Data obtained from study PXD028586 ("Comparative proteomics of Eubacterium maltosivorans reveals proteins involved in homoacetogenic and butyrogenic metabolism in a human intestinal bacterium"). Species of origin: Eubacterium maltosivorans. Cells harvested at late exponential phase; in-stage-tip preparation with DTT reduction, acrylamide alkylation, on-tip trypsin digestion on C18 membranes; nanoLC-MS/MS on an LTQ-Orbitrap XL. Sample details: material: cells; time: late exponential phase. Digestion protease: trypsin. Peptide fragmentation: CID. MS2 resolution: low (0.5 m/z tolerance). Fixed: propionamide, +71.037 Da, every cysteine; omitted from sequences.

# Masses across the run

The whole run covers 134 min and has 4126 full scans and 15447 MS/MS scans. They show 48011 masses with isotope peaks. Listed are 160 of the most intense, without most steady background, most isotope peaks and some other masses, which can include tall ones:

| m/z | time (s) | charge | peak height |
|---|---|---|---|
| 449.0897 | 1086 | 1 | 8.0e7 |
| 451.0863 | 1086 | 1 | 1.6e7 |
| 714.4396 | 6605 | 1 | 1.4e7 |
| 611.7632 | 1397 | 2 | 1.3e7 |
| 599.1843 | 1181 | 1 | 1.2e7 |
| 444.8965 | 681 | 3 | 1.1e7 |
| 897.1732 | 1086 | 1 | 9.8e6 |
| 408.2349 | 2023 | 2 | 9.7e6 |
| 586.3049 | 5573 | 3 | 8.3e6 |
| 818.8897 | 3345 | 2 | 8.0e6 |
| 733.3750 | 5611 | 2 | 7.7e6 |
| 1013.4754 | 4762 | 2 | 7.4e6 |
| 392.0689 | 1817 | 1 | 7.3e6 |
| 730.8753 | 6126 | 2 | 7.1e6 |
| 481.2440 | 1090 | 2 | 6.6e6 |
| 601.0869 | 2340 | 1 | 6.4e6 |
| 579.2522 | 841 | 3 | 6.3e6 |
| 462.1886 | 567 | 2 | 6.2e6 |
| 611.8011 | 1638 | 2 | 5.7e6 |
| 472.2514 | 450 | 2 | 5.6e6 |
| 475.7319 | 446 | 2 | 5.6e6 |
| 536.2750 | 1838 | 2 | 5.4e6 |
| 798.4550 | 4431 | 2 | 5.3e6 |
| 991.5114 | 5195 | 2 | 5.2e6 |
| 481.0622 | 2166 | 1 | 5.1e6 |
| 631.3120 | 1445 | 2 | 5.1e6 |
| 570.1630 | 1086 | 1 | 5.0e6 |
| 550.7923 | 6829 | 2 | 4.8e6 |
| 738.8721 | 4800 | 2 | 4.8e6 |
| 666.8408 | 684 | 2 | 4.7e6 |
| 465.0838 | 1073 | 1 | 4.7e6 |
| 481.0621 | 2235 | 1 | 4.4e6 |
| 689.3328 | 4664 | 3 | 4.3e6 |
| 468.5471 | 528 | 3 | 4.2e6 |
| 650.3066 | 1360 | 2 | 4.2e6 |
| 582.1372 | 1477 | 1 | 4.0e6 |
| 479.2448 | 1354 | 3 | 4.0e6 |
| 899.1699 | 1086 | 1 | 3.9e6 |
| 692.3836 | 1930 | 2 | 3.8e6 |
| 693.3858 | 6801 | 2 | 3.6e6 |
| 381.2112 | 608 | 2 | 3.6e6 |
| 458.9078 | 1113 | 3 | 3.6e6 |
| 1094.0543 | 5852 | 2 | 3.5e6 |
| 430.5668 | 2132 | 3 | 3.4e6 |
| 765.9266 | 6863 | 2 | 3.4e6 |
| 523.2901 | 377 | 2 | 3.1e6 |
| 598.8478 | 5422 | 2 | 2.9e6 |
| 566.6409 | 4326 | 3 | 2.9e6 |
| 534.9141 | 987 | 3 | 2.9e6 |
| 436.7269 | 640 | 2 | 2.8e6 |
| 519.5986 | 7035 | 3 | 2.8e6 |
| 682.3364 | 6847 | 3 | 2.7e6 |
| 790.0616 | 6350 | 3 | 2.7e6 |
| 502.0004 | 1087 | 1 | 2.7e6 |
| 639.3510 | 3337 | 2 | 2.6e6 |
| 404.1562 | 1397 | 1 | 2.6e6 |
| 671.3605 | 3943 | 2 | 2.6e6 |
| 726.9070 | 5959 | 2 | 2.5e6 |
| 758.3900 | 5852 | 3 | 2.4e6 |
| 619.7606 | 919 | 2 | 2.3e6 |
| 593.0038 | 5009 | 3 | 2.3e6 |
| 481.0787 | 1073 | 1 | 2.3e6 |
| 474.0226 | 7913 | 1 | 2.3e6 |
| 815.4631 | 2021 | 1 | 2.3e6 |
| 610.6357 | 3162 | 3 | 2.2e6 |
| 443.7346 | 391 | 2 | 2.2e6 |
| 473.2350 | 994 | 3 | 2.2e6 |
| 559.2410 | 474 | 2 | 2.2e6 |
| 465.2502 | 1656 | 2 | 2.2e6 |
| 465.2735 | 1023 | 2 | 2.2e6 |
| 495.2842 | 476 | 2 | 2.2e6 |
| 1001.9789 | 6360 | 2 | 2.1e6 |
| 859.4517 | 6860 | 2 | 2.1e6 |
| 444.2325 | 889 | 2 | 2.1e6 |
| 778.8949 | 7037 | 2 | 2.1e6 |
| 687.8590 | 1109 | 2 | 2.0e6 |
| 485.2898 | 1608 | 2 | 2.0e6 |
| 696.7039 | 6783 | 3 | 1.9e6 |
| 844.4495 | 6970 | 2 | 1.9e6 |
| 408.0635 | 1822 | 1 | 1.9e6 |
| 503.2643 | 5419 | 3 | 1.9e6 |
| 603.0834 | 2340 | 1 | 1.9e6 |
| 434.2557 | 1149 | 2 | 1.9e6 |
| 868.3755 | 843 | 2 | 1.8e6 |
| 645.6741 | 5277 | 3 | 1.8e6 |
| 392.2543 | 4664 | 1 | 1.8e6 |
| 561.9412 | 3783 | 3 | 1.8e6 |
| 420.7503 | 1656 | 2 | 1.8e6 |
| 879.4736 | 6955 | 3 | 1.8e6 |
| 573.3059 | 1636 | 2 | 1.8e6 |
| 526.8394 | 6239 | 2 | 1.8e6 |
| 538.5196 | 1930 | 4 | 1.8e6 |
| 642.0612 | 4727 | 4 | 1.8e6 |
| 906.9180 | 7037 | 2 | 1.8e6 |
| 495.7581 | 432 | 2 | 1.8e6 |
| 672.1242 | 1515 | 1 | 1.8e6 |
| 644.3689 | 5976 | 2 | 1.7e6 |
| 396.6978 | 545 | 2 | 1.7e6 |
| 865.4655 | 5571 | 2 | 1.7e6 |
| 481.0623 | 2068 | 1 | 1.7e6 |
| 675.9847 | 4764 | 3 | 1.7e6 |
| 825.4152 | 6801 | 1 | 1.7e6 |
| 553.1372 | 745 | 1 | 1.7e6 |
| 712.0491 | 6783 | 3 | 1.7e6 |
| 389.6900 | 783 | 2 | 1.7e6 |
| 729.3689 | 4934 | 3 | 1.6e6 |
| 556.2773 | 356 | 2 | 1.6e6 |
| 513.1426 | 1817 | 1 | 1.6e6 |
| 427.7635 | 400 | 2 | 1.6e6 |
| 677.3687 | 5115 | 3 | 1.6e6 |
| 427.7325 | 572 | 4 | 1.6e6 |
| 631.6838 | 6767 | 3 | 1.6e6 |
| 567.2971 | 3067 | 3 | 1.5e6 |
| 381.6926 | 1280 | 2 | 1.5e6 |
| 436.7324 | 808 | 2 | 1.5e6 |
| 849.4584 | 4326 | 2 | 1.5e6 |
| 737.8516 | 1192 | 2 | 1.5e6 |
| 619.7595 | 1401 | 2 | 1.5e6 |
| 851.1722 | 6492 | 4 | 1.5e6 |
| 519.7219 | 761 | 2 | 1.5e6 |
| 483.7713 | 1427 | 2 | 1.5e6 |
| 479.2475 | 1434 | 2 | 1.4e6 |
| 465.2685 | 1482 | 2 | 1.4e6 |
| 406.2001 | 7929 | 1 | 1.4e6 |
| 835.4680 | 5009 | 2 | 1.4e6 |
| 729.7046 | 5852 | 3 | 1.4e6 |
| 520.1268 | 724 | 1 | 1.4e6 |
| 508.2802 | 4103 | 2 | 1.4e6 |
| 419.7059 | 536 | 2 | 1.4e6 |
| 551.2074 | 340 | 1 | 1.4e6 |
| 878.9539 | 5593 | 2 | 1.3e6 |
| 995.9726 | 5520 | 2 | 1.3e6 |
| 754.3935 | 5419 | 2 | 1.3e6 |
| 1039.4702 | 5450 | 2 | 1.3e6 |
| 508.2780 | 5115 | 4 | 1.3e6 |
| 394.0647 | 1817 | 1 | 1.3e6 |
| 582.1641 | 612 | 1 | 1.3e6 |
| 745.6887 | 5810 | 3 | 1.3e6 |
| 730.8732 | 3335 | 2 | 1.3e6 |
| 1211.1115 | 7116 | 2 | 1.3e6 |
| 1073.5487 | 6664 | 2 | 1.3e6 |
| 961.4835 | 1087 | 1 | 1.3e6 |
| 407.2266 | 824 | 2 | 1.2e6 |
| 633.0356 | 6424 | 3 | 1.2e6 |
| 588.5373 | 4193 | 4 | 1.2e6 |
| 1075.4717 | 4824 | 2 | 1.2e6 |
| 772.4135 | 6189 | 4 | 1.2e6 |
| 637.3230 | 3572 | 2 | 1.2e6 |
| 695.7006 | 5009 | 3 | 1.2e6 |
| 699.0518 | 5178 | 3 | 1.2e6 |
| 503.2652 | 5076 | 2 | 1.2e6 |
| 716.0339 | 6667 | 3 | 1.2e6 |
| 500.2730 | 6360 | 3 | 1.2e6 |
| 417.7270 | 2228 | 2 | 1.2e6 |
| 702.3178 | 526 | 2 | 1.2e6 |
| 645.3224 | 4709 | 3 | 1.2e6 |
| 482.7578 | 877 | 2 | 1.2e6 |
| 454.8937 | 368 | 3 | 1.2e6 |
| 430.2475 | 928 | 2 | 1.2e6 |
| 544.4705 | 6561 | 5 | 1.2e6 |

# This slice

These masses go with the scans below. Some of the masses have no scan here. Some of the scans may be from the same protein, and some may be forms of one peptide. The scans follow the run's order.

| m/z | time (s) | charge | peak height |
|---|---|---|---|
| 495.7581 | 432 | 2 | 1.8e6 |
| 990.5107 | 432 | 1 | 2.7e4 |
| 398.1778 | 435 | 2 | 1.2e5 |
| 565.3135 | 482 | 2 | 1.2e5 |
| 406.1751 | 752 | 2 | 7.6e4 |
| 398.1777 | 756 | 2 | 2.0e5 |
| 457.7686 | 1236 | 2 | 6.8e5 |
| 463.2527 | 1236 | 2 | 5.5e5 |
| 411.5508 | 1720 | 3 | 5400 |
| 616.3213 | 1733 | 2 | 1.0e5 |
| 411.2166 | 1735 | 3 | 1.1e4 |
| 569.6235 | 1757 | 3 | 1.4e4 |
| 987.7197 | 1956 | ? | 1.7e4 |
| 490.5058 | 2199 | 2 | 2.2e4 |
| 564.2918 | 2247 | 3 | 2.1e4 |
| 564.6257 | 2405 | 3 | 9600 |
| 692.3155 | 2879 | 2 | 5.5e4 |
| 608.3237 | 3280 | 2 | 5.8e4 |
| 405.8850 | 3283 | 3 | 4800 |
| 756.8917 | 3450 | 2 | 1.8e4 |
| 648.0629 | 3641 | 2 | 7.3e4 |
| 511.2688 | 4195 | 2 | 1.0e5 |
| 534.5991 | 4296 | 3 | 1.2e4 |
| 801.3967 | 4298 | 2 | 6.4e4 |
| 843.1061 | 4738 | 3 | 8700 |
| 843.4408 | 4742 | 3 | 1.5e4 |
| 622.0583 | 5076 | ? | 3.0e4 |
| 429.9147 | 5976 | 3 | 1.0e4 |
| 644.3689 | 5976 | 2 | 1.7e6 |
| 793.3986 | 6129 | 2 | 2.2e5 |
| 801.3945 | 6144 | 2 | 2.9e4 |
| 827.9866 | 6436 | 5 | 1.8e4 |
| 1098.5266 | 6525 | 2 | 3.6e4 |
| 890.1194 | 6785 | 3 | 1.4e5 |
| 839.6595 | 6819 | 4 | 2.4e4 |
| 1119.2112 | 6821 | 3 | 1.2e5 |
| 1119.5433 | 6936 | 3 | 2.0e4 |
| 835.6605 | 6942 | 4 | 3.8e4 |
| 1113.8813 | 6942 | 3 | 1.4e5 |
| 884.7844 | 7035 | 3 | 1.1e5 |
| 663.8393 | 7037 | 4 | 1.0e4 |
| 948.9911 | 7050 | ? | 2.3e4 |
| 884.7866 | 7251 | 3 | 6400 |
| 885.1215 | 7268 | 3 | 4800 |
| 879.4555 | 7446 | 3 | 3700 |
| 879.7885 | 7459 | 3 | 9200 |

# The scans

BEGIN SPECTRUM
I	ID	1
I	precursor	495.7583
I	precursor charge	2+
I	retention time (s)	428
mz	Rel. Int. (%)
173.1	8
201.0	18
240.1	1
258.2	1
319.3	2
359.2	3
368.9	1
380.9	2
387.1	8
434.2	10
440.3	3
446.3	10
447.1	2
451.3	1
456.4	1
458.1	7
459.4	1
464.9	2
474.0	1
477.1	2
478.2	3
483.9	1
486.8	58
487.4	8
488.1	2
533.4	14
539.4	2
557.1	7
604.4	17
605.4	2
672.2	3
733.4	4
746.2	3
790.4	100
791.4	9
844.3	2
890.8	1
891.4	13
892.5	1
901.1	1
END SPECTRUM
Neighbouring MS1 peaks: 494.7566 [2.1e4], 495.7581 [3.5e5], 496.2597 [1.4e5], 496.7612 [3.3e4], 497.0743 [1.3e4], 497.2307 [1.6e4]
Peptide call: VTGEAVDTAK (prob. 99%)
From: Uncharacterized protein (CPZ25_000625, A0A4P9C3F6)
Matched peaks: 173.1 a2 | 201.0 b2 | 319.3 y3 | 359.2 a4 | 387.1 b4 | 434.2 y4 | 440.3 b5-H2O | 446.3 y9^2 | 458.1 b5 | 486.8 parent-H2O^2 | 533.4 y5 | 557.1 b6 | 604.4 y6 | 605.4 y6 isotope | 672.2 b7 | 733.4 y7 | 790.4 y8 | 791.4 y8 isotope | 891.4 y9 | 892.5 y9 isotope

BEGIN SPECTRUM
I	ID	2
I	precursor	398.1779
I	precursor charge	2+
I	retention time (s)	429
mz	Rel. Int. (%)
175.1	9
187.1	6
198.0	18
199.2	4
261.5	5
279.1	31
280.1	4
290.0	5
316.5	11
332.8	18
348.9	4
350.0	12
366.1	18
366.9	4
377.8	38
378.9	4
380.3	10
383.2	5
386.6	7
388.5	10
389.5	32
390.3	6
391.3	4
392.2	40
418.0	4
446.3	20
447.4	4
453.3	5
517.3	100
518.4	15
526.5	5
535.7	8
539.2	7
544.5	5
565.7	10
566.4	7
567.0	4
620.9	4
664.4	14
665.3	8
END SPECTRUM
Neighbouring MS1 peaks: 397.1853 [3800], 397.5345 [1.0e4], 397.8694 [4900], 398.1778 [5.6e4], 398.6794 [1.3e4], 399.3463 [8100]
Peptide call: MM(ox)AGVDR (prob. 90%) / M(ox)MAGVDR (prob. 5%)
These differ only in where the modification sits.
From: Uncharacterized protein (CPZ25_000625, A0A4P9C3F6)
Matched peaks under the best match: 175.1 y1 | 279.1 b2 | 290.0 y2 | 332.8 y6^2 | 350.0 b3 | 389.5 parent-H2O^2 | 446.3 y4 | 447.4 y4 isotope | 517.3 y5 | 518.4 y5 isotope | 664.4 y6 | 665.3 y6 isotope

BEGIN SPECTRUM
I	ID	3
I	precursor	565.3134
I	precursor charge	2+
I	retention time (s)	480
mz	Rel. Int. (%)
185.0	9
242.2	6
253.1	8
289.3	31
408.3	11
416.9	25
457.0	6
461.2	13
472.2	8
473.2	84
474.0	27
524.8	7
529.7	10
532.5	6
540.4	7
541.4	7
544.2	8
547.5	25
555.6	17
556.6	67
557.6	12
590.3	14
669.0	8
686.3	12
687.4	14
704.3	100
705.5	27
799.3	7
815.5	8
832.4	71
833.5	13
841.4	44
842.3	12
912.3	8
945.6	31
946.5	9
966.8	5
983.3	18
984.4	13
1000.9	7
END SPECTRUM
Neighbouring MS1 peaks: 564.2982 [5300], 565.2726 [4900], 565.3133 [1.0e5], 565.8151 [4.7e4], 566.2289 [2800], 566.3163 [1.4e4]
Peptide call: ALIKNEGDAAK (prob. 99%)
From: Uncharacterized protein (CPZ25_000625, A0A4P9C3F6)
Matched peaks: 185.0 b2 | 289.3 y3 | 408.3 b4-H2O | 416.9 y8^2 | 457.0 b9^2 | 461.2 y5 | 473.2 y9^2 | 540.4 b5 | 556.6 parent-H2O^2 | 590.3 y6 | 686.3 y7-H2O | 687.4 y7-NH3 | 704.3 y7 | 705.5 y7 isotope | 815.5 y8-NH3 | 832.4 y8 | 833.5 y8 isotope | 841.4 b8 | 842.3 b8 isotope | 912.3 b9 | 945.6 y9 | 946.5 y9 isotope

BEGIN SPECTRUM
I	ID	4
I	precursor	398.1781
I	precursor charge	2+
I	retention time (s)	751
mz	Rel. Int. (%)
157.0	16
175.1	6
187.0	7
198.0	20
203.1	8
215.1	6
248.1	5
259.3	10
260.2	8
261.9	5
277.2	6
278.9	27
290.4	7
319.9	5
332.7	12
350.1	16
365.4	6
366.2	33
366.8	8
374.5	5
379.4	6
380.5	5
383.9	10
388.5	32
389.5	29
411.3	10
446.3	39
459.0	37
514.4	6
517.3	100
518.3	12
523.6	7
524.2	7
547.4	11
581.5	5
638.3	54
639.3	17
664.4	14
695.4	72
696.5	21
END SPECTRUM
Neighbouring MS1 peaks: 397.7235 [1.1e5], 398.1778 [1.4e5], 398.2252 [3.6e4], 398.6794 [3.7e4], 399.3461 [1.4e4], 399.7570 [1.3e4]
Same precursor as scan 2, but 5 min later. Shared peaks include scan 2's b2, b3, y1, y2, y4, y5, y6 and y6^2.
Peptide call: MM(ox)AGVDR (prob. 98%)
From: Uncharacterized protein (CPZ25_000625, A0A4P9C3F6)
Matched peaks: 175.1 y1 | 259.3 y5^2 | 278.9 b2 | 290.4 y2 | 332.7 y6^2 | 350.1 b3 | 446.3 y4 | 517.3 y5 | 518.3 y5 isotope | 664.4 y6

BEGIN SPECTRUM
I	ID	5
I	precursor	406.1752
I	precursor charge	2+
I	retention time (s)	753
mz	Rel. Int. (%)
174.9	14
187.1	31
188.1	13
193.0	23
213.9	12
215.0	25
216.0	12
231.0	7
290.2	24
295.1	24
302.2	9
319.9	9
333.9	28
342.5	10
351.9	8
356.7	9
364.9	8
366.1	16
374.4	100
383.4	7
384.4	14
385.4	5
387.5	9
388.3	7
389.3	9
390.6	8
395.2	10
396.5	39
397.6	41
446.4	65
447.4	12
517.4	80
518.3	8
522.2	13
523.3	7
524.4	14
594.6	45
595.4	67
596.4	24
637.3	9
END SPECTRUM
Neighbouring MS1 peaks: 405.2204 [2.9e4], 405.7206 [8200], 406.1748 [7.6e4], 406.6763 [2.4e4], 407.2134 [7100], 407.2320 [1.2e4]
Compared with scan 4, the neutral mass is about 15.99 Da heavier. The peaks in common include that scan's y2, y4 and y5. Shifted by that mass: scan 4's b2 to 295.1, b3 to 366.1.
Peptide call: M(ox)M(ox)AGVDR (prob. 99%)
From: Uncharacterized protein (CPZ25_000625, A0A4P9C3F6)
Matched peaks: 290.2 y2 | 295.1 b2 | 366.1 b3 | 389.3 y3 | 397.6 parent-H2O^2 | 446.4 y4 | 447.4 y4 isotope | 517.4 y5 | 518.3 y5 isotope | 522.2 b5 | 637.3 b6

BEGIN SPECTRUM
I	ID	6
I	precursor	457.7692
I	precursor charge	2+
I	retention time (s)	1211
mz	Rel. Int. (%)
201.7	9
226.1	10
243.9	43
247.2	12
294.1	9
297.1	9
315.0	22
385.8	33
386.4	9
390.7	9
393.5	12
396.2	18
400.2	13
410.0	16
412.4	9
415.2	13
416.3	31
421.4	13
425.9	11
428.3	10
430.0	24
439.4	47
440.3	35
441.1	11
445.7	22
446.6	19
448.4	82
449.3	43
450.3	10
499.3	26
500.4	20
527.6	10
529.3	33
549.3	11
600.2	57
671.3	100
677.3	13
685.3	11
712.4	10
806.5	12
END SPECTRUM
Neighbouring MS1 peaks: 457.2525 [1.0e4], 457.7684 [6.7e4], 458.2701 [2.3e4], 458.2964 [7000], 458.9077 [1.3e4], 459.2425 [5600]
Peptide call: SGVAAIPTAK (prob. 99%)
From: Uncharacterized protein (CPZ25_000625, A0A4P9C3F6)
Matched peaks: 226.1 b3-H2O | 243.9 b3 | 297.1 b4-H2O | 315.0 b4 | 385.8 y8^2 | 416.3 y4 | 448.4 parent-H2O^2 | 499.3 b6 | 529.3 y5 | 600.2 y6 | 671.3 y7

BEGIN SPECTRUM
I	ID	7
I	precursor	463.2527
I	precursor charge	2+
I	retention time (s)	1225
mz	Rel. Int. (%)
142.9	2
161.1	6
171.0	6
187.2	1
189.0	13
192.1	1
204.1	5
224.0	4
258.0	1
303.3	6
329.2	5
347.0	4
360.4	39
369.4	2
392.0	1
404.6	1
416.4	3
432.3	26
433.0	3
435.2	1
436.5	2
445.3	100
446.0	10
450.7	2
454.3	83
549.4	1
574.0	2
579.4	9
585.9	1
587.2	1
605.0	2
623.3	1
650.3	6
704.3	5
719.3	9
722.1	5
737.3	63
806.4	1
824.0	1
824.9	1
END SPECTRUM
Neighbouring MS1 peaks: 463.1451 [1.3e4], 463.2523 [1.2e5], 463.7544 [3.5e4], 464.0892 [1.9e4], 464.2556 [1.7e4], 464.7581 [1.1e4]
Peptide call: TSSAYLVGK (prob. 99%)
From: Uncharacterized protein (CPZ25_000625, A0A4P9C3F6)
Matched peaks: 161.1 a2 | 171.0 b2-H2O | 189.0 b2 | 204.1 y2 | 303.3 y3 | 329.2 b4-H2O | 347.0 b4 | 360.4 y7-H2O^2 | 416.4 y4 | 454.3 parent-H2O^2 | 579.4 y5 | 650.3 y6 | 704.3 b7-H2O | 719.3 y7-H2O | 737.3 y7

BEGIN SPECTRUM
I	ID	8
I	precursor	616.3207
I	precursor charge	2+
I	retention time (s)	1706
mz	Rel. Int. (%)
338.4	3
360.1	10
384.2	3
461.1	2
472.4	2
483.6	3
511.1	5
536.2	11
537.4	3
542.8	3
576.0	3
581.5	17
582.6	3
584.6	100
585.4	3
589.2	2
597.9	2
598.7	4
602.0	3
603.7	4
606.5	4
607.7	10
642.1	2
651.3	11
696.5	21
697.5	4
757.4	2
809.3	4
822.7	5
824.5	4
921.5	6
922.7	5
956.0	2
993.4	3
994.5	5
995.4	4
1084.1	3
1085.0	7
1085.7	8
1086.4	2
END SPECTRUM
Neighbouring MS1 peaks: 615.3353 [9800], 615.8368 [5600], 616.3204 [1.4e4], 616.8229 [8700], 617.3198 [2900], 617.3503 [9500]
Peptide call: RLPVDDIM(ox)EK (prob. 90%)
From: Uncharacterized protein (CPZ25_000625, A0A4P9C3F6)
Matched peaks: 536.2 y4 | 581.5 b5 | 582.6 b5 isotope | 607.7 parent-H2O^2 | 651.3 y5 | 696.5 b6 | 697.5 b6 isotope | 1085.7 b9

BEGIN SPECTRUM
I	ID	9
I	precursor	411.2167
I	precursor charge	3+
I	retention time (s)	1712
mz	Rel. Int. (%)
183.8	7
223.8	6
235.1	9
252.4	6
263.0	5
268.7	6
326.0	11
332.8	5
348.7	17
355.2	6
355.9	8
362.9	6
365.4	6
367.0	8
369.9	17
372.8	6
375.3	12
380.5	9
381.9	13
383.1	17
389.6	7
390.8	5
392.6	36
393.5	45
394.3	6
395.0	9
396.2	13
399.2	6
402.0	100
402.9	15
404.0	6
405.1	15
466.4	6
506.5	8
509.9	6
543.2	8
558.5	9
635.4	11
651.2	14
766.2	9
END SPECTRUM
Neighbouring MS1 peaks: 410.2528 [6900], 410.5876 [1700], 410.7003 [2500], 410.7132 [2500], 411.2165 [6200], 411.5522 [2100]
Peptide call: RLPVDDIM(ox)EK (prob. 99%)
From: Uncharacterized protein (CPZ25_000625, A0A4P9C3F6)
Matched peaks: 268.7 y4^2 | 326.0 y5^2 | 348.7 b6^2 | 367.0 b3 | 396.2 b7-H2O^2 | 466.4 b4 | 543.2 b9^2 | 651.2 y5 | 766.2 y6

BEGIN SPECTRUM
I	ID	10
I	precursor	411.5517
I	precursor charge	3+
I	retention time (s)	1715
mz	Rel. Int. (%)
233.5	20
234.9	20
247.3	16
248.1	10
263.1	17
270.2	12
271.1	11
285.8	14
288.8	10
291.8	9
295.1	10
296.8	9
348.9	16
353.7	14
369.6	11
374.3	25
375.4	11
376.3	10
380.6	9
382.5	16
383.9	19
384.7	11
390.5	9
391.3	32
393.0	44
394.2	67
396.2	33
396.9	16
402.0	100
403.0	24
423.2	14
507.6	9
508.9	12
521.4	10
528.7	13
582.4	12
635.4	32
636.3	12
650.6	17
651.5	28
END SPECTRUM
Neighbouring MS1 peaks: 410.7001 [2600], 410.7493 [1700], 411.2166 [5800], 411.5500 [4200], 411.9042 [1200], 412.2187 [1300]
Peptide call: RLPVDDIM(ox)EK at M+1 (prob. 95%)
From: Uncharacterized protein (CPZ25_000625, A0A4P9C3F6)
Matched peaks: 270.2 b2 | 348.9 b6^2 | 383.9 y6^2 | 423.2 y3

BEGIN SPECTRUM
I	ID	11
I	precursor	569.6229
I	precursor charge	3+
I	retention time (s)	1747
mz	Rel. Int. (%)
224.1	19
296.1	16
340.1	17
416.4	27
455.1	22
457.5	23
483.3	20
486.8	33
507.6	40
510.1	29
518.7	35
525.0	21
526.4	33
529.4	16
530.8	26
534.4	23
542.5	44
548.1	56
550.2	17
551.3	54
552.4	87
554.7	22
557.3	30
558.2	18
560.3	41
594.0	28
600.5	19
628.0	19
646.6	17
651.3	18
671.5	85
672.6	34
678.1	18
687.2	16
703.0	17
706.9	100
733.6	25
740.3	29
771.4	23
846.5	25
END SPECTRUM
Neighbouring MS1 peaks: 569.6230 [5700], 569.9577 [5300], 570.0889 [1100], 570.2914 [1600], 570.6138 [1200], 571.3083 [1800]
Relative to scan 6, the neutral mass is about 792.32 Da heavier. The peaks in common include that scan's y4, y5 and y6.
Peptide call: M(ox)M(ox)AGVDRSGVAAIPTAK (prob. 90%)
From: Uncharacterized protein (CPZ25_000625, A0A4P9C3F6)
Matched peaks: 416.4 y4 | 518.7 b10^2 | 529.4 y5 | 554.7 b11^2 | 600.5 y6 | 646.6 b13^2 | 671.5 y7 or y14^2 | 706.9 y15^2

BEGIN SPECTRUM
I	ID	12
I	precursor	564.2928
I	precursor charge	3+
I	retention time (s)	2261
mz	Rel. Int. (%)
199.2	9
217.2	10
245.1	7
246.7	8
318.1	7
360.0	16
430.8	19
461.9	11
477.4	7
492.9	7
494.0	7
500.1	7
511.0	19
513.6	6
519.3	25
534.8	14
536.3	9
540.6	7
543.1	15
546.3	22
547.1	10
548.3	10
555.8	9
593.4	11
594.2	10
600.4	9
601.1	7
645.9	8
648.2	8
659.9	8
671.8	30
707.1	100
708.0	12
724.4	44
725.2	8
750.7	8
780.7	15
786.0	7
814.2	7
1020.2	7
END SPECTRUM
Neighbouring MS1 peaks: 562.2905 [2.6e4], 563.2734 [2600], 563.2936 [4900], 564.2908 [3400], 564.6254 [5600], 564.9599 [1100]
Relative to scan 11, this peptide measures about 15.99 Da lighter. The peaks in common include that scan's y6 and y15^2. Shifted by that mass, divided by the ion's charge: scan 11's b10^2 to 511.0, b11^2 to 546.3.
Peptide call: MM(ox)AGVDRSGVAAIPTAK (prob. 70%) / M(ox)MAGVDRSGVAAIPTAK (prob. 20%)
These differ only in where the modification sits.
From: Uncharacterized protein (CPZ25_000625, A0A4P9C3F6)
Matched peaks under the best match: 511.0 b10^2 | 546.3 b11^2 | 593.4 y12^2 | 600.4 y6 | 671.8 y14^2 | 707.1 y15^2 | 780.7 y16^2

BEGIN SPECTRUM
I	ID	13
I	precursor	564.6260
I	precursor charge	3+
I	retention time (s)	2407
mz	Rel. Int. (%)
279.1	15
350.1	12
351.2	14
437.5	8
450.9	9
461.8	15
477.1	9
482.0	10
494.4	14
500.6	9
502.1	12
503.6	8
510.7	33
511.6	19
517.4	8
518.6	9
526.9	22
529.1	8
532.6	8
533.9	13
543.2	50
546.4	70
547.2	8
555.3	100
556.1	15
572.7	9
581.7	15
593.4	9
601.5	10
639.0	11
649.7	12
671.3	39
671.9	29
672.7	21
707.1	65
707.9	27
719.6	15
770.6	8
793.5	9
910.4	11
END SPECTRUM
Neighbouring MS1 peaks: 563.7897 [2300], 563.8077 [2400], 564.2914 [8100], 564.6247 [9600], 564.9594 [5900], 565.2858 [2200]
Peptide call: M(ox)MAGVDRSGVAAIPTAK at M+1 (prob. 55%) / MM(ox)AGVDRSGVAAIPTAK at M+1 (prob. 30%) / another sequence or form (prob. 15%)
These differ only in where the modification sits.
From: Uncharacterized protein (CPZ25_000625, A0A4P9C3F6)
Matched peaks under the best match: 279.1 b2 | 350.1 b3 | 510.7 b10^2 | 529.1 y5 | 546.4 b11^2 | 572.7 b12-H2O^2 | 581.7 b12^2 | 593.4 y12^2 | 671.3 y7 or y14^2 | 707.1 y15^2 | 770.6 y8

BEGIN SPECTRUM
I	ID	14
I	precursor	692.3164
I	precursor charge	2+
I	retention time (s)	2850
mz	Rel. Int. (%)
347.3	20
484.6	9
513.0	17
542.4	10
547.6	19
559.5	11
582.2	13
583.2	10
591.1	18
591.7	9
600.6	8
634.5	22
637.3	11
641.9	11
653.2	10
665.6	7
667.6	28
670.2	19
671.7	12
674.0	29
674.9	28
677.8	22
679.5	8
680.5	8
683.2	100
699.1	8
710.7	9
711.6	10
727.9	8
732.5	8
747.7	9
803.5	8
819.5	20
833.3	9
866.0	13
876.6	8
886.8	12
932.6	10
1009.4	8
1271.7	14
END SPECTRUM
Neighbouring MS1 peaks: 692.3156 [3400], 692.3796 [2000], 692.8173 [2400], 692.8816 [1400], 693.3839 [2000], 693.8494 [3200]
Peptide call: AMM(ox)EGTLSSLDGR (prob. 50%) / AM(ox)MEGTLSSLDGR (prob. 40%)
These differ only in where the modification sits.
From: Uncharacterized protein (CPZ25_000625, A0A4P9C3F6)
Matched peaks under the best match: 347.3 y3 | 547.6 y5 | 591.7 y11^2 | 634.5 y6 | 637.3 b6 | 683.2 parent-H2O^2 | 732.5 b7-H2O | 747.7 y7 | 819.5 b8-H2O

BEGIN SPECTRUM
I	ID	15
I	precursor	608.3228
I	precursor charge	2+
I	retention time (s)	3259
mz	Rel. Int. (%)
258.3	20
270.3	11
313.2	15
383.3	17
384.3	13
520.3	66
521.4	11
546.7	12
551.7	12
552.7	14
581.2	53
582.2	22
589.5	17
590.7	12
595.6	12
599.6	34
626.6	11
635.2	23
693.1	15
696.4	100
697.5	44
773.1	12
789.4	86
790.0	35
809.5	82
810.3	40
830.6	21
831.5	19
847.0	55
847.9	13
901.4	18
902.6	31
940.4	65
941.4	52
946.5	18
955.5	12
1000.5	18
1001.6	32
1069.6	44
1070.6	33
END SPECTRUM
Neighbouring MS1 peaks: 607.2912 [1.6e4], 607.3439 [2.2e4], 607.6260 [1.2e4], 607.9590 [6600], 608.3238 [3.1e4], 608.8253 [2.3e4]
Against scan 8, this peptide measures about 16.00 Da lighter. The peaks in common include scan 8's b5 and b6. Moved by the same mass: that scan's b9 to 1069.6, y4 to 520.3, y5 to 635.2.
Peptide call: RLPVDDIMEK (prob. 99%)
From: Uncharacterized protein (CPZ25_000625, A0A4P9C3F6)
Matched peaks: 270.3 b2 | 520.3 y4 | 521.4 y4 isotope | 581.2 b5 | 582.2 b5 isotope | 599.6 parent-H2O^2 | 635.2 y5 | 696.4 b6 | 697.5 b6 isotope | 809.5 b7 | 810.3 b7 isotope | 940.4 b8 | 946.5 y8 | 1069.6 b9 | 1070.6 b9 isotope

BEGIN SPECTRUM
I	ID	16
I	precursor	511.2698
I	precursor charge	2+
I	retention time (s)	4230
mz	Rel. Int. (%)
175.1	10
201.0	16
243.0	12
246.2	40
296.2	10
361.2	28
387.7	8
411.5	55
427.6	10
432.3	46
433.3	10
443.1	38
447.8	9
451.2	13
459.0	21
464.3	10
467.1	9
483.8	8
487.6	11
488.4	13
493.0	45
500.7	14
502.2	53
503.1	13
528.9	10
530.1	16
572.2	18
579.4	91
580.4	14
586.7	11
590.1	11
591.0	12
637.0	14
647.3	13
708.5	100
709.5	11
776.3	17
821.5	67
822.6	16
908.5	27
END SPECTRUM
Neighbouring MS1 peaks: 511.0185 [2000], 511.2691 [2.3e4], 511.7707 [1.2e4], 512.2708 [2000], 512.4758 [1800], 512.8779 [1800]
Peptide call: LSIEFADAR (prob. 99%)
From: Uncharacterized protein (CPZ25_000625, A0A4P9C3F6)
Matched peaks: 175.1 y1 | 201.0 b2 | 246.2 y2 | 296.2 b3-H2O | 361.2 y3 | 411.5 y7^2 | 432.3 y4 | 433.3 y4 isotope | 443.1 b4 | 502.2 parent-H2O^2 | 572.2 b5-H2O | 579.4 y5 | 580.4 y5 isotope | 708.5 y6 | 709.5 y6 isotope | 776.3 b7 | 821.5 y7 | 822.6 y7 isotope | 908.5 y8

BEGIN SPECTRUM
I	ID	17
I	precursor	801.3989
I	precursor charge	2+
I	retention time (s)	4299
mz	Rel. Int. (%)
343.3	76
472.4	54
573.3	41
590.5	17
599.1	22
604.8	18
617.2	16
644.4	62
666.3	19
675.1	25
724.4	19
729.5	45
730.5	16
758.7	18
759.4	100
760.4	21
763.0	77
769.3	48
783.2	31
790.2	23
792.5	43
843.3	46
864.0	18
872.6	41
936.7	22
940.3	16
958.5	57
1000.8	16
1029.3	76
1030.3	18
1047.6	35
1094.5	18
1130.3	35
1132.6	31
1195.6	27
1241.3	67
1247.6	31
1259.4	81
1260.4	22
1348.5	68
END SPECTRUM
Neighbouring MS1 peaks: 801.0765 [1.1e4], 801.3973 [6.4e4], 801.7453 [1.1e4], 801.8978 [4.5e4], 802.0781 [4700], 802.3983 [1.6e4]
Peptide call: GPVTDM(ox)LIDATEPAR (prob. 99%)
From: Uncharacterized protein (CPZ25_000625, A0A4P9C3F6)
Matched peaks: 343.3 y3 | 472.4 y4 | 573.3 y5 | 599.1 b6-H2O | 617.2 b6 | 644.4 y6 | 675.1 y12^2 | 724.4 y13^2 | 759.4 y7 | 760.4 y7 isotope | 792.5 parent-H2O^2 | 843.3 b8 | 872.6 y8 | 940.3 b9-H2O | 958.5 b9 | 1029.3 b10 | 1030.3 b10 isotope | 1132.6 y10 | 1247.6 y11 | 1259.4 b12 | 1260.4 b12 isotope | 1348.5 y12

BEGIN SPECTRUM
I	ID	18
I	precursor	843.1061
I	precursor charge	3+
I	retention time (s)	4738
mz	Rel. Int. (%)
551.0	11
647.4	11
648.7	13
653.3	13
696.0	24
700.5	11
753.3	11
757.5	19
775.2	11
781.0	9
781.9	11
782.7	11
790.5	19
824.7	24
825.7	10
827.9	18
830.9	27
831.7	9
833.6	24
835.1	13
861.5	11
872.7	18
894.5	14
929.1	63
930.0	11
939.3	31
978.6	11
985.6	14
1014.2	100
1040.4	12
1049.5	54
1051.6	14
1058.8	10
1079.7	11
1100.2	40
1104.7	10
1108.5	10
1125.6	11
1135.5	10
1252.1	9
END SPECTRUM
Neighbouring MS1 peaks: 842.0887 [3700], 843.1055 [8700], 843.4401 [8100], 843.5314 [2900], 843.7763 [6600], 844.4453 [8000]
Peptide call: SAVATAGLPEEVHFKVTGEAVDTAK (prob. 90%)
From: Uncharacterized protein (CPZ25_000625, A0A4P9C3F6)
Matched peaks: 653.3 b8-H2O | 790.5 y8 or y23^3 | 929.1 y17^2 | 985.6 y18^2 | 1014.2 y19^2 | 1049.5 y20^2 | 1100.2 y21^2 | 1125.6 b12 | 1135.5 y22^2

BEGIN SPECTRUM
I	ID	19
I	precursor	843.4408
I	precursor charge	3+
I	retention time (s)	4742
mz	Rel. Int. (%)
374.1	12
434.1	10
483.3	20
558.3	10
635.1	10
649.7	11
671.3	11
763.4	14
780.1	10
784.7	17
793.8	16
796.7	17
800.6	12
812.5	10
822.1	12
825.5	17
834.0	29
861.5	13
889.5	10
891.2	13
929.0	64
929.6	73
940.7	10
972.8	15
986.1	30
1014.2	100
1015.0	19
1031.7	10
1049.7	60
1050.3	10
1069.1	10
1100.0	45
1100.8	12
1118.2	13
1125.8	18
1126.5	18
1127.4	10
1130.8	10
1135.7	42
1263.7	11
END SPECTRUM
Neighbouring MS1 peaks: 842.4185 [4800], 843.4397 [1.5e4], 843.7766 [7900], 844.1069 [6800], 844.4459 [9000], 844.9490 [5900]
Peptide call: SAVATAGLPEEVHFKVTGEAVDTAK at M+1 (prob. 90%)
From: Uncharacterized protein (CPZ25_000625, A0A4P9C3F6)
Matched peaks: 434.1 y4 | 558.3 b7 | 671.3 b8 | 891.2 y9 | 929.0 y17^2 | 1014.2 y19^2 | 1049.7 y20^2 | 1100.0 y21^2 | 1118.2 y11 | 1126.5 y22-H2O^2 | 1135.7 y22^2

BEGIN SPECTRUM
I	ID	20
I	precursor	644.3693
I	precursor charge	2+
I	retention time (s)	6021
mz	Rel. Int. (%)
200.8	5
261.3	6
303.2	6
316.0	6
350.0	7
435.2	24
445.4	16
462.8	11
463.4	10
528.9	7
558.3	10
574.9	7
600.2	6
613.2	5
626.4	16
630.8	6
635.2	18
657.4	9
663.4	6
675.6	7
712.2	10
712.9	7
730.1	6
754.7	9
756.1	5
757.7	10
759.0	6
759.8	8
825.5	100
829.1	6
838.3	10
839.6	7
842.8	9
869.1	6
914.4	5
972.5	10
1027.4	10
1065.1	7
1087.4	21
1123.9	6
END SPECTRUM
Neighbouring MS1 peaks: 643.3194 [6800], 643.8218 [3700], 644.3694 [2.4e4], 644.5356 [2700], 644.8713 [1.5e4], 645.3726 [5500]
Peptide call: ISDFPAVLAINK (prob. 99%)
From: Uncharacterized protein (CPZ25_000625, A0A4P9C3F6)
Matched peaks: 261.3 y2 | 316.0 b3 | 435.2 a4 | 445.4 y4 | 463.4 b4 | 558.3 y5 | 613.2 b6-H2O | 635.2 parent-H2O^2 | 657.4 y6 | 712.2 b7-H2O | 825.5 y8 | 914.4 b9 | 972.5 y9 | 1027.4 b10 | 1087.4 y10

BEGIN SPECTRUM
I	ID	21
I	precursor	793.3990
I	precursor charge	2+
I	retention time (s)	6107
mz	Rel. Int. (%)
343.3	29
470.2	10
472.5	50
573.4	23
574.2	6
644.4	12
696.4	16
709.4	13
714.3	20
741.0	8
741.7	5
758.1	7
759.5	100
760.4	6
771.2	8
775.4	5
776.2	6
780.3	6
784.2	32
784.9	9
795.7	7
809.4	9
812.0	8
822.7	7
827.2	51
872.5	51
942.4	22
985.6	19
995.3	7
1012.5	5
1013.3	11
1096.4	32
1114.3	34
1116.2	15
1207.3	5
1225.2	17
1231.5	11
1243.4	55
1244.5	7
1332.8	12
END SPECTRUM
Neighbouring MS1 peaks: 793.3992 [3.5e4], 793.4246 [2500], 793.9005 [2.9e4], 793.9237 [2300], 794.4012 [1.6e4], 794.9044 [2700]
Compared with scan 17, this peptide measures about 16.00 Da lighter. Shared peaks include that scan's y3, y4, y5, y6, y7 and y8. Shifted by that mass: scan 17's b8 to 827.2, b9 to 942.4, b10 to 1013.3, b12 to 1243.4, y11 to 1231.5.
Peptide call: GPVTDMLIDATEPAR (prob. 99%)
From: Uncharacterized protein (CPZ25_000625, A0A4P9C3F6)
Matched peaks: 343.3 y3 | 470.2 b5 | 472.5 y4 | 573.4 y5 | 574.2 y5 isotope | 644.4 y6 | 696.4 b7-H2O | 714.3 b7 | 759.5 y7 | 760.4 y7 isotope | 784.2 parent-H2O^2 | 809.4 b8-H2O | 827.2 b8 | 872.5 y8 | 942.4 b9 | 985.6 y9 | 995.3 b10-H2O | 1013.3 b10 | 1096.4 b11-H2O | 1114.3 b11 | 1231.5 y11 | 1243.4 b12 | 1244.5 b12 isotope | 1332.8 y12

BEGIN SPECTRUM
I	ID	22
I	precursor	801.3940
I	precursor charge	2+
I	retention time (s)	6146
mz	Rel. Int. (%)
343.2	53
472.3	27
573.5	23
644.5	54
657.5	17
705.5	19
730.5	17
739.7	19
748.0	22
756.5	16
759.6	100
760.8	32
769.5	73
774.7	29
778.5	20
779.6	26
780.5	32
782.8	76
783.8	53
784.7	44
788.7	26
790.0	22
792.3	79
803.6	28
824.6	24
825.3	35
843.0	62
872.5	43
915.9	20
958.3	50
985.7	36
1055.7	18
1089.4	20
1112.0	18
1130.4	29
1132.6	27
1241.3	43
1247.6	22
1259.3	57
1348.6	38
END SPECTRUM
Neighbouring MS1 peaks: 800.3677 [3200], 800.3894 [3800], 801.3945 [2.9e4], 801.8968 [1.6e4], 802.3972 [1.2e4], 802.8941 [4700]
Same precursor as scan 17, but 31 min later. The peaks in common include that scan's y4, y5, y6, y7, y8, y10, y11 and y12.
Peptide call: GPVTDM(ox)LIDATEPAR (prob. 99%)
From: Uncharacterized protein (CPZ25_000625, A0A4P9C3F6)
Matched peaks: 343.2 y3 | 472.3 y4 | 573.5 y5 | 644.5 y6 | 730.5 b7 | 759.6 y7 | 792.3 parent-H2O^2 | 825.3 b8-H2O | 872.5 y8 | 958.3 b9 | 985.7 y9 | 1130.4 b11 | 1132.6 y10 | 1247.6 y11 | 1348.6 y12

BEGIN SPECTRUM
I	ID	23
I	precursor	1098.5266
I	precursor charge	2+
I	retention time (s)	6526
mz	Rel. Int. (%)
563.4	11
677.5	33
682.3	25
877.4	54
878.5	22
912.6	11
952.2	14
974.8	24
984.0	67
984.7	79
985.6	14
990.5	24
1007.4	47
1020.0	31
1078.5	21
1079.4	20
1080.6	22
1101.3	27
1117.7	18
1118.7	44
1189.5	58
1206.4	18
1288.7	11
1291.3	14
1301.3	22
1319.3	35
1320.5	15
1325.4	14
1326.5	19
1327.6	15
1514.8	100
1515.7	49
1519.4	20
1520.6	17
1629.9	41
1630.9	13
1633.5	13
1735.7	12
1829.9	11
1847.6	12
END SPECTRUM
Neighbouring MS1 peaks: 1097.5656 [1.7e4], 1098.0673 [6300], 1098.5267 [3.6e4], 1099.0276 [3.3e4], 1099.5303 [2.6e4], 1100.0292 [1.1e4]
Peptide call: SACSFDPEVAQLSINTICR (prob. 99%)
From: Uncharacterized protein (CPZ25_000625, A0A4P9C3F6)
Matched peaks: 563.4 y4 | 677.5 y5 | 682.3 b6 | 877.4 y7 | 878.5 y7 isotope | 990.5 y8 | 1007.4 b9 | 1020.0 y17^2 | 1078.5 b10 | 1118.7 y9 | 1189.5 y10 | 1206.4 b11 | 1288.7 y11 | 1319.3 b12 | 1320.5 b12 isotope | 1514.8 y13 | 1515.7 y13 isotope | 1629.9 y14 | 1630.9 y14 isotope | 1829.9 b17-H2O

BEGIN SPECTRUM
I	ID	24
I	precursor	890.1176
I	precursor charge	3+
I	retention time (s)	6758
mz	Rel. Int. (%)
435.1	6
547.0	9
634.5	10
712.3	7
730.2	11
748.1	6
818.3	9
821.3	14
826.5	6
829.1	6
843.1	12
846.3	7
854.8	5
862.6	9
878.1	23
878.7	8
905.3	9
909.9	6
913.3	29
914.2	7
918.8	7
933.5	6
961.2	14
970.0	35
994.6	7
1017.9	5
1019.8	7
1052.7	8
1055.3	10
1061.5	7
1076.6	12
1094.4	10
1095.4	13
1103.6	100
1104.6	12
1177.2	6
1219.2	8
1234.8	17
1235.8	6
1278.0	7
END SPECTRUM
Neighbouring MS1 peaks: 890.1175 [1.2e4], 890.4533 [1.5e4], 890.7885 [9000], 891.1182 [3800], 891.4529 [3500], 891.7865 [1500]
Peptide call: ISDFPAVLAINKAM(ox)M(ox)EGTLSSLDGR (prob. 99%)
From: Uncharacterized protein (CPZ25_000625, A0A4P9C3F6)
Matched peaks: 435.1 a4 | 547.0 y5 | 730.2 b7 | 818.3 b15^2 | 821.3 y15^2 | 843.1 b8 | 878.1 y16^2 | 905.3 y9 | 913.3 y17^2 | 970.0 y18^2 | 1017.9 b19^2 | 1055.3 y20^2 | 1061.5 b20^2 | 1094.4 y21-H2O^2 | 1103.6 y21^2 | 1177.2 y22^2 | 1219.2 b23^2 | 1234.8 y23^2 | 1278.0 y24^2

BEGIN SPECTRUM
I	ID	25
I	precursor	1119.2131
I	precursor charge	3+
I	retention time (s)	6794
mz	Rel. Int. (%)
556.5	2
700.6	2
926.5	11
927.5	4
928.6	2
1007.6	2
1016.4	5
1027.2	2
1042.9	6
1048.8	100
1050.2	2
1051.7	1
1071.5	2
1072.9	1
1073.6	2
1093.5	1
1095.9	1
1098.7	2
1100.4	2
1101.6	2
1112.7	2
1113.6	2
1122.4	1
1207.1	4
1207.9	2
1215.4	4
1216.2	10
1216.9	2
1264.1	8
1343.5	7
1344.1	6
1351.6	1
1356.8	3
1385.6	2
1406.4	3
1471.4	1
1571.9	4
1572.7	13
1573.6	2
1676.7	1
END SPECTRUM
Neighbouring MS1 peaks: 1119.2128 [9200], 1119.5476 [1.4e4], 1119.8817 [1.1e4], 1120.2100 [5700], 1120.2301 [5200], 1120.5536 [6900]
Peptide call: NVPM(ox)NVGGGPLYGHSALGEDYVWPELAVNGAR (prob. 90%)
From: Uncharacterized protein (CPZ25_000625, A0A4P9C3F6)
Matched peaks: 926.5 y9 | 927.5 y9 isotope | 1112.7 y10 | 1264.1 b24^2 | 1343.5 y26^2 | 1356.8 y12-H2O | 1571.9 y30^2

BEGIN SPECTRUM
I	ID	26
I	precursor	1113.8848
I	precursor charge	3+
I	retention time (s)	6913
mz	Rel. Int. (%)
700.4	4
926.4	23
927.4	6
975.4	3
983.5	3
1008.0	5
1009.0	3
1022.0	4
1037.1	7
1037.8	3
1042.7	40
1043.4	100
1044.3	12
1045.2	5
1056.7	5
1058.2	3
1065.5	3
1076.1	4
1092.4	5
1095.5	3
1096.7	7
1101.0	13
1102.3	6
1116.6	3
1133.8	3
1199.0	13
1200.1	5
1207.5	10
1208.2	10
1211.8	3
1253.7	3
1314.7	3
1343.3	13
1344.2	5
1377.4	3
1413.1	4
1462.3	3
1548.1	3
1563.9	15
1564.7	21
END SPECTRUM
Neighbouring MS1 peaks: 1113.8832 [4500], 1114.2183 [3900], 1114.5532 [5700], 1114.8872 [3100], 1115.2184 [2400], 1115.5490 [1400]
Compared with scan 25, this peptide measures about 15.98 Da lighter. Shared peaks include scan 25's y9 and y26^2. Moved by the same mass, divided by the ion's charge: scan 25's y30^2 to 1563.9.
Peptide call: NVPMNVGGGPLYGHSALGEDYVWPELAVNGAR (prob. 90%)
From: Uncharacterized protein (CPZ25_000625, A0A4P9C3F6)
Matched peaks: 700.4 y7 | 926.4 y9 | 927.4 y9 isotope | 983.5 b20^2 | 1042.7 y19^2 | 1199.0 b23-NH3^2 or b23-H2O^2 | 1207.5 b23^2 | 1211.8 y11 | 1314.7 y25^2 | 1343.3 y26^2 | 1377.4 b26^2 | 1462.3 b28^2 | 1563.9 y30^2

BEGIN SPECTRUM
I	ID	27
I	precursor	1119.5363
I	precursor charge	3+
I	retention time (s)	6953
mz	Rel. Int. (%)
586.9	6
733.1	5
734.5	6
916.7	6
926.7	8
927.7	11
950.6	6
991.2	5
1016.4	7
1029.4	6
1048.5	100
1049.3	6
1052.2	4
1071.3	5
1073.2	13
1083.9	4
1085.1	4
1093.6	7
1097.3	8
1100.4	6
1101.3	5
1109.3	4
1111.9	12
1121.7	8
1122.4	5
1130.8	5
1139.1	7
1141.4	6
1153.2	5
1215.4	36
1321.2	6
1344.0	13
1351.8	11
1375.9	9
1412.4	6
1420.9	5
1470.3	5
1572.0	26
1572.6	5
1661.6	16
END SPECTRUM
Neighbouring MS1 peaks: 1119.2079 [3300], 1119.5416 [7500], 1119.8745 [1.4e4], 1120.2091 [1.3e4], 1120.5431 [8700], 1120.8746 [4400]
Peptide call: NVPM(ox)NVGGGPLYGHSALGEDYVWPELAVN(deam)GAR (prob. 70%) / another sequence or form (prob. 30%)
From: Uncharacterized protein (CPZ25_000625, A0A4P9C3F6), if the peptide is right
Matched peaks: 927.7 y9 | 1016.4 y29^3 | 1048.5 y30^3 | 1073.2 b21^2 | 1153.2 y21^2 | 1215.4 b23^2 or b12 | 1344.0 y26^2 | 1375.9 y12 | 1420.9 b27^2 | 1470.3 b28^2 | 1572.6 y30^2

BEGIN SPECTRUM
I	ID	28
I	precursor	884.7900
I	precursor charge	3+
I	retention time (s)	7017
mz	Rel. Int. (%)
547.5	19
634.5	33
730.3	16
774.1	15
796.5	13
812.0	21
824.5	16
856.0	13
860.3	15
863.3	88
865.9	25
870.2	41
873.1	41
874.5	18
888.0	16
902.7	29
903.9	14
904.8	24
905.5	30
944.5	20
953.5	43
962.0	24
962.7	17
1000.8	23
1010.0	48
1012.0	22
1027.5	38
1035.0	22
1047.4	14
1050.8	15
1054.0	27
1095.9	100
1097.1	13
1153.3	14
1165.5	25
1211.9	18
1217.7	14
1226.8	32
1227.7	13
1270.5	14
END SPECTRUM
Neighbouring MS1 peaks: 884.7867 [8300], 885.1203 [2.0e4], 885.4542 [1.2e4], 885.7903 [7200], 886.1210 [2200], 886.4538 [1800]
Compared with scan 24, this peptide measures about 15.98 Da lighter. The peaks in common include scan 24's y9. Shifted by that mass, divided by the ion's charge: that scan's b19^2 to 1010.0, b20^2 to 1054.0, y16^2 to 870.2, y18^2 to 962.0, y20^2 to 1047.4.
Peptide call: ISDFPAVLAINKAM(ox)MEGTLSSLDGR (prob. 85%) / ISDFPAVLAINKAMM(ox)EGTLSSLDGR (prob. 15%)
These differ only in where the modification sits.
From: Uncharacterized protein (CPZ25_000625, A0A4P9C3F6)
Matched peaks under the best match: 547.5 y5 | 634.5 y6 | 870.2 y16^2 | 874.5 b16^2 | 905.5 y9 | 944.5 b18-H2O^2 | 953.5 b18^2 | 962.0 y18^2 | 1010.0 b19^2 | 1012.0 y19^2 | 1027.5 b10 | 1047.4 y20^2 | 1054.0 b20^2 | 1095.9 y21^2 | 1165.5 y11 | 1226.8 y23^2 | 1270.5 y24^2

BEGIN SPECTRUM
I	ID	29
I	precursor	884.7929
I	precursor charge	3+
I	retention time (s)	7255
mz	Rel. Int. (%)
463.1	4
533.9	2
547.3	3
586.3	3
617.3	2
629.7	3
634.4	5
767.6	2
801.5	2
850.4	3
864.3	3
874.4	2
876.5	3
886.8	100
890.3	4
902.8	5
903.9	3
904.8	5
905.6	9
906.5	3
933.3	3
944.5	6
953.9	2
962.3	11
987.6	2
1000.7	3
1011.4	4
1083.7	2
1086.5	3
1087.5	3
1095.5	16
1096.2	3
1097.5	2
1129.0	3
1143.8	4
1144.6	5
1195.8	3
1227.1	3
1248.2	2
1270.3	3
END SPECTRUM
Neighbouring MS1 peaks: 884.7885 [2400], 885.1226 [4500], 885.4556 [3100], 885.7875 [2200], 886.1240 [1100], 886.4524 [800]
Peptide call: ISDFPAVLAINKAM(ox)MEGTLSSLDGR (prob. 45%) / ISDFPAVLAINKAMM(ox)EGTLSSLDGR (prob. 40%)
These differ only in where the modification sits.
From: Uncharacterized protein (CPZ25_000625, A0A4P9C3F6)
Matched peaks under the best match: 463.1 b4 | 547.3 y5 | 617.3 y6-NH3 | 634.4 y6 | 905.6 y9 or y17^2 | 962.3 y18^2 | 1095.5 y21^2 | 1270.3 y24^2

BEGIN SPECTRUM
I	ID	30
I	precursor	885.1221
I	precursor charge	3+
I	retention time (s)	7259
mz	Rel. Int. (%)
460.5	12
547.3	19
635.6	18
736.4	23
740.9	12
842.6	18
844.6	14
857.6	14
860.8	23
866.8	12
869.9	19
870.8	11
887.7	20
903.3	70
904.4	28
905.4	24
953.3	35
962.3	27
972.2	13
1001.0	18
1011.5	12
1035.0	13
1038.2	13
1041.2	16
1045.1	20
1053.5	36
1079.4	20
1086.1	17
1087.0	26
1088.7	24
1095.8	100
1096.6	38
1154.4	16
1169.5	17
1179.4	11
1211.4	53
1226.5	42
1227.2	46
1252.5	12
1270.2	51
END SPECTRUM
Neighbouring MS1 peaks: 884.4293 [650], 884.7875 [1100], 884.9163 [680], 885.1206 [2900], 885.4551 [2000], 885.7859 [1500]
Peptide call: ISDFPAVLAINKAMM(ox)EGTLSSLDGR at M+1 (prob. 85%) / ISDFPAVLAINKAM(ox)MEGTLSSLDGR at M+1 (prob. 10%)
These differ only in where the modification sits.
From: Uncharacterized protein (CPZ25_000625, A0A4P9C3F6)
Matched peaks under the best match: 547.3 y5 | 635.6 b12^2 | 736.4 b14^2 | 869.9 y16^2 | 903.3 b17^2 | 953.3 b18^2 | 962.3 y18^2 | 1001.0 b19-H2O^2 | 1011.5 y19^2 | 1038.2 y20-H2O^2 | 1053.5 b20^2 | 1095.8 y21^2 | 1169.5 y22^2 | 1211.4 b23^2 | 1226.5 y23^2 | 1270.2 y24^2

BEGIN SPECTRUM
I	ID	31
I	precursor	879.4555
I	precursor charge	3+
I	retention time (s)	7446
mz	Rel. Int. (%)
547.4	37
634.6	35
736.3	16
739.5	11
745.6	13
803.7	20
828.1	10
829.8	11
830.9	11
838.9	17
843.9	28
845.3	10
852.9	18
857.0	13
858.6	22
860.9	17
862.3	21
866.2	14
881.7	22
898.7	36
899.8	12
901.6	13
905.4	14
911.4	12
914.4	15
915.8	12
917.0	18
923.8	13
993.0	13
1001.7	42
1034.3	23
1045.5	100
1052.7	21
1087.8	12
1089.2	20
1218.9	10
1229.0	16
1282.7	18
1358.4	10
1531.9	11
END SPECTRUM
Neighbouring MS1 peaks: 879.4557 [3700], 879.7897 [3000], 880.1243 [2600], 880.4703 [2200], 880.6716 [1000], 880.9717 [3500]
Compared with scan 28, the neutral mass is about 16.00 Da lighter. Recurring here: that scan's y5, y6 and y9. Moved by the same mass, divided by the ion's charge: scan 28's b19^2 to 1001.7, b20^2 to 1045.5, y16^2 to 862.3, y21^2 to 1087.8, y23^2 to 1218.9.
Peptide call: ISDFPAVLAINKAMMEGTLSSLDGR (prob. 90%)
From: Uncharacterized protein (CPZ25_000625, A0A4P9C3F6)
Matched peaks: 547.4 y5 | 634.6 y6 | 736.3 b14^2 | 739.5 y14-H2O^2 | 862.3 y16^2 | 905.4 y9 | 914.4 b9 | 1001.7 b19^2 | 1034.3 y10 | 1045.5 b20^2 | 1087.8 y21^2 | 1089.2 b21^2 | 1218.9 y23^2

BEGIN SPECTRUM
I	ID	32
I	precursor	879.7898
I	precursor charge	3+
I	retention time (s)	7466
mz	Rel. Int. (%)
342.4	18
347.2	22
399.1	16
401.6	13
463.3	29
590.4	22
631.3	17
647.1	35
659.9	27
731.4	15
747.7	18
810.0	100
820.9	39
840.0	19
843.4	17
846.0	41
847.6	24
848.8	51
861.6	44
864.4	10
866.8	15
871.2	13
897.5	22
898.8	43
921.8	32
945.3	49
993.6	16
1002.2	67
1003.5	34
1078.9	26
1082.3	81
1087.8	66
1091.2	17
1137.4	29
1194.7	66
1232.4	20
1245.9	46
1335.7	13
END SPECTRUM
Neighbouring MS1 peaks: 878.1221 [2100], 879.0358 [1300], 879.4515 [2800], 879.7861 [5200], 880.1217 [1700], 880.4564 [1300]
Peptide call: ISDFPAVLAINKAMMEGTLSSLDGR at M+1 (prob. 90%)
From: Uncharacterized protein (CPZ25_000625, A0A4P9C3F6)
Matched peaks: 347.2 y3 | 463.3 b4 | 631.3 b6 | 747.7 y7 | 843.4 b8 | 848.8 y8 | 866.8 b16^2 | 897.5 y17^2 | 945.3 b18^2 or y18-H2O^2 | 1002.2 b19^2 | 1003.5 y19^2 | 1078.9 y21-H2O^2 | 1087.8 y21^2

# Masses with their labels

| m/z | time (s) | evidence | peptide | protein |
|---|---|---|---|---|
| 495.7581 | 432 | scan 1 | VTGEAVDTAK | Uncharacterized protein (A0A4P9C3F6) |
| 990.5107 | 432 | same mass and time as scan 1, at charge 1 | VTGEAVDTAK | Uncharacterized protein (A0A4P9C3F6) |
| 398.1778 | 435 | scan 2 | MM(ox)AGVDR (site uncertain) | Uncharacterized protein (A0A4P9C3F6) |
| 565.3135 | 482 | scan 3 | ALIKNEGDAAK | Uncharacterized protein (A0A4P9C3F6) |
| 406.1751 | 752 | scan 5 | M(ox)M(ox)AGVDR | Uncharacterized protein (A0A4P9C3F6) |
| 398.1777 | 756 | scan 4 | MM(ox)AGVDR | Uncharacterized protein (A0A4P9C3F6) |
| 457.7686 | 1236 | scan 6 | SGVAAIPTAK | Uncharacterized protein (A0A4P9C3F6) |
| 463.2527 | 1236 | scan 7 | TSSAYLVGK | Uncharacterized protein (A0A4P9C3F6) |
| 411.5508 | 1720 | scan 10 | RLPVDDIM(ox)EK at M+1 | Uncharacterized protein (A0A4P9C3F6) |
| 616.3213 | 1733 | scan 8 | RLPVDDIM(ox)EK | Uncharacterized protein (A0A4P9C3F6) |
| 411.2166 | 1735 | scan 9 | RLPVDDIM(ox)EK | Uncharacterized protein (A0A4P9C3F6) |
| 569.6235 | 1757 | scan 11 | M(ox)M(ox)AGVDRSGVAAIPTAK | Uncharacterized protein (A0A4P9C3F6) |
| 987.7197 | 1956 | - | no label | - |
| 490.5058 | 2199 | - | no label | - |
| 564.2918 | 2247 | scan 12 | MM(ox)AGVDRSGVAAIPTAK (site uncertain) | Uncharacterized protein (A0A4P9C3F6) |
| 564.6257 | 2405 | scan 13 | M(ox)MAGVDRSGVAAIPTAK at M+1 (site uncertain) | Uncharacterized protein (A0A4P9C3F6) |
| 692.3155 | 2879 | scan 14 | AMM(ox)EGTLSSLDGR (site uncertain) | Uncharacterized protein (A0A4P9C3F6) |
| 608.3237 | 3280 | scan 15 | RLPVDDIMEK | Uncharacterized protein (A0A4P9C3F6) |
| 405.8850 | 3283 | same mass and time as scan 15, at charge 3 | RLPVDDIMEK | Uncharacterized protein (A0A4P9C3F6) |
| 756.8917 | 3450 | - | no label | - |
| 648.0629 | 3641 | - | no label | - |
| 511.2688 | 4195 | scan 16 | LSIEFADAR | Uncharacterized protein (A0A4P9C3F6) |
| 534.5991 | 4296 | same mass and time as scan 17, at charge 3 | GPVTDM(ox)LIDATEPAR | Uncharacterized protein (A0A4P9C3F6) |
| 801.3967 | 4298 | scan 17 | GPVTDM(ox)LIDATEPAR | Uncharacterized protein (A0A4P9C3F6) |
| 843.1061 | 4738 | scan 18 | SAVATAGLPEEVHFKVTGEAVDTAK | Uncharacterized protein (A0A4P9C3F6) |
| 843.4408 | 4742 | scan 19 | SAVATAGLPEEVHFKVTGEAVDTAK at M+1 | Uncharacterized protein (A0A4P9C3F6) |
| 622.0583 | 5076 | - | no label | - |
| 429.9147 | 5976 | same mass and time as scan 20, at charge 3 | ISDFPAVLAINK | Uncharacterized protein (A0A4P9C3F6) |
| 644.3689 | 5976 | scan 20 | ISDFPAVLAINK | Uncharacterized protein (A0A4P9C3F6) |
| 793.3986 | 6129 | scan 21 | GPVTDMLIDATEPAR | Uncharacterized protein (A0A4P9C3F6) |
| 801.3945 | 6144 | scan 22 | GPVTDM(ox)LIDATEPAR | Uncharacterized protein (A0A4P9C3F6) |
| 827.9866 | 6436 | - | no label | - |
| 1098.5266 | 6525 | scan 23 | SACSFDPEVAQLSINTICR | Uncharacterized protein (A0A4P9C3F6) |
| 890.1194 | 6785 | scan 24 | ISDFPAVLAINKAM(ox)M(ox)EGTLSSLDGR | Uncharacterized protein (A0A4P9C3F6) |
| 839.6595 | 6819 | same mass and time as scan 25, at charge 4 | NVPM(ox)NVGGGPLYGHSALGEDYVWPELAVNGAR | Uncharacterized protein (A0A4P9C3F6) |
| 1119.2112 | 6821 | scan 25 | NVPM(ox)NVGGGPLYGHSALGEDYVWPELAVNGAR | Uncharacterized protein (A0A4P9C3F6) |
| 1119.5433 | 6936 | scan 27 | NVPM(ox)NVGGGPLYGHSALGEDYVWPELAVN(deam)GAR (uncertain) | Uncharacterized protein (A0A4P9C3F6), if the peptide is right |
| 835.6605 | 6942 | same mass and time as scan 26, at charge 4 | NVPMNVGGGPLYGHSALGEDYVWPELAVNGAR | Uncharacterized protein (A0A4P9C3F6) |
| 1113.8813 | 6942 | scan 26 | NVPMNVGGGPLYGHSALGEDYVWPELAVNGAR | Uncharacterized protein (A0A4P9C3F6) |
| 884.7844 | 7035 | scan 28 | ISDFPAVLAINKAM(ox)MEGTLSSLDGR (site uncertain) | Uncharacterized protein (A0A4P9C3F6) |
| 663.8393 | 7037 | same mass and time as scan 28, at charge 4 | ISDFPAVLAINKAM(ox)MEGTLSSLDGR (site uncertain) | Uncharacterized protein (A0A4P9C3F6) |
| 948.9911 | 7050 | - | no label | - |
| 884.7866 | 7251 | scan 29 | ISDFPAVLAINKAM(ox)MEGTLSSLDGR (site uncertain) | Uncharacterized protein (A0A4P9C3F6) |
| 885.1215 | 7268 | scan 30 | ISDFPAVLAINKAMM(ox)EGTLSSLDGR at M+1 (site uncertain) | Uncharacterized protein (A0A4P9C3F6) |
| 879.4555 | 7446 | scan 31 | ISDFPAVLAINKAMMEGTLSSLDGR | Uncharacterized protein (A0A4P9C3F6) |
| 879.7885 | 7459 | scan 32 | ISDFPAVLAINKAMMEGTLSSLDGR at M+1 | Uncharacterized protein (A0A4P9C3F6) |

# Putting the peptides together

- Scans 1, 2, 3, 4, 5, 6, 7, 8, 9, 10, 11, 12, 13, 14, 15, 16, 17, 18, 19, 20, 21, 22, 23, 24, 25, 26, 28, 29, 30, 31 and 32: 15 peptides of Uncharacterized protein (CPZ25_000625, A0A4P9C3F6). These scans cover residues 59-77, 124-140, 145-201, 251-284, 343-353, 363-381 and 389-403 of its 593 residues. Scan 27 may belong here too.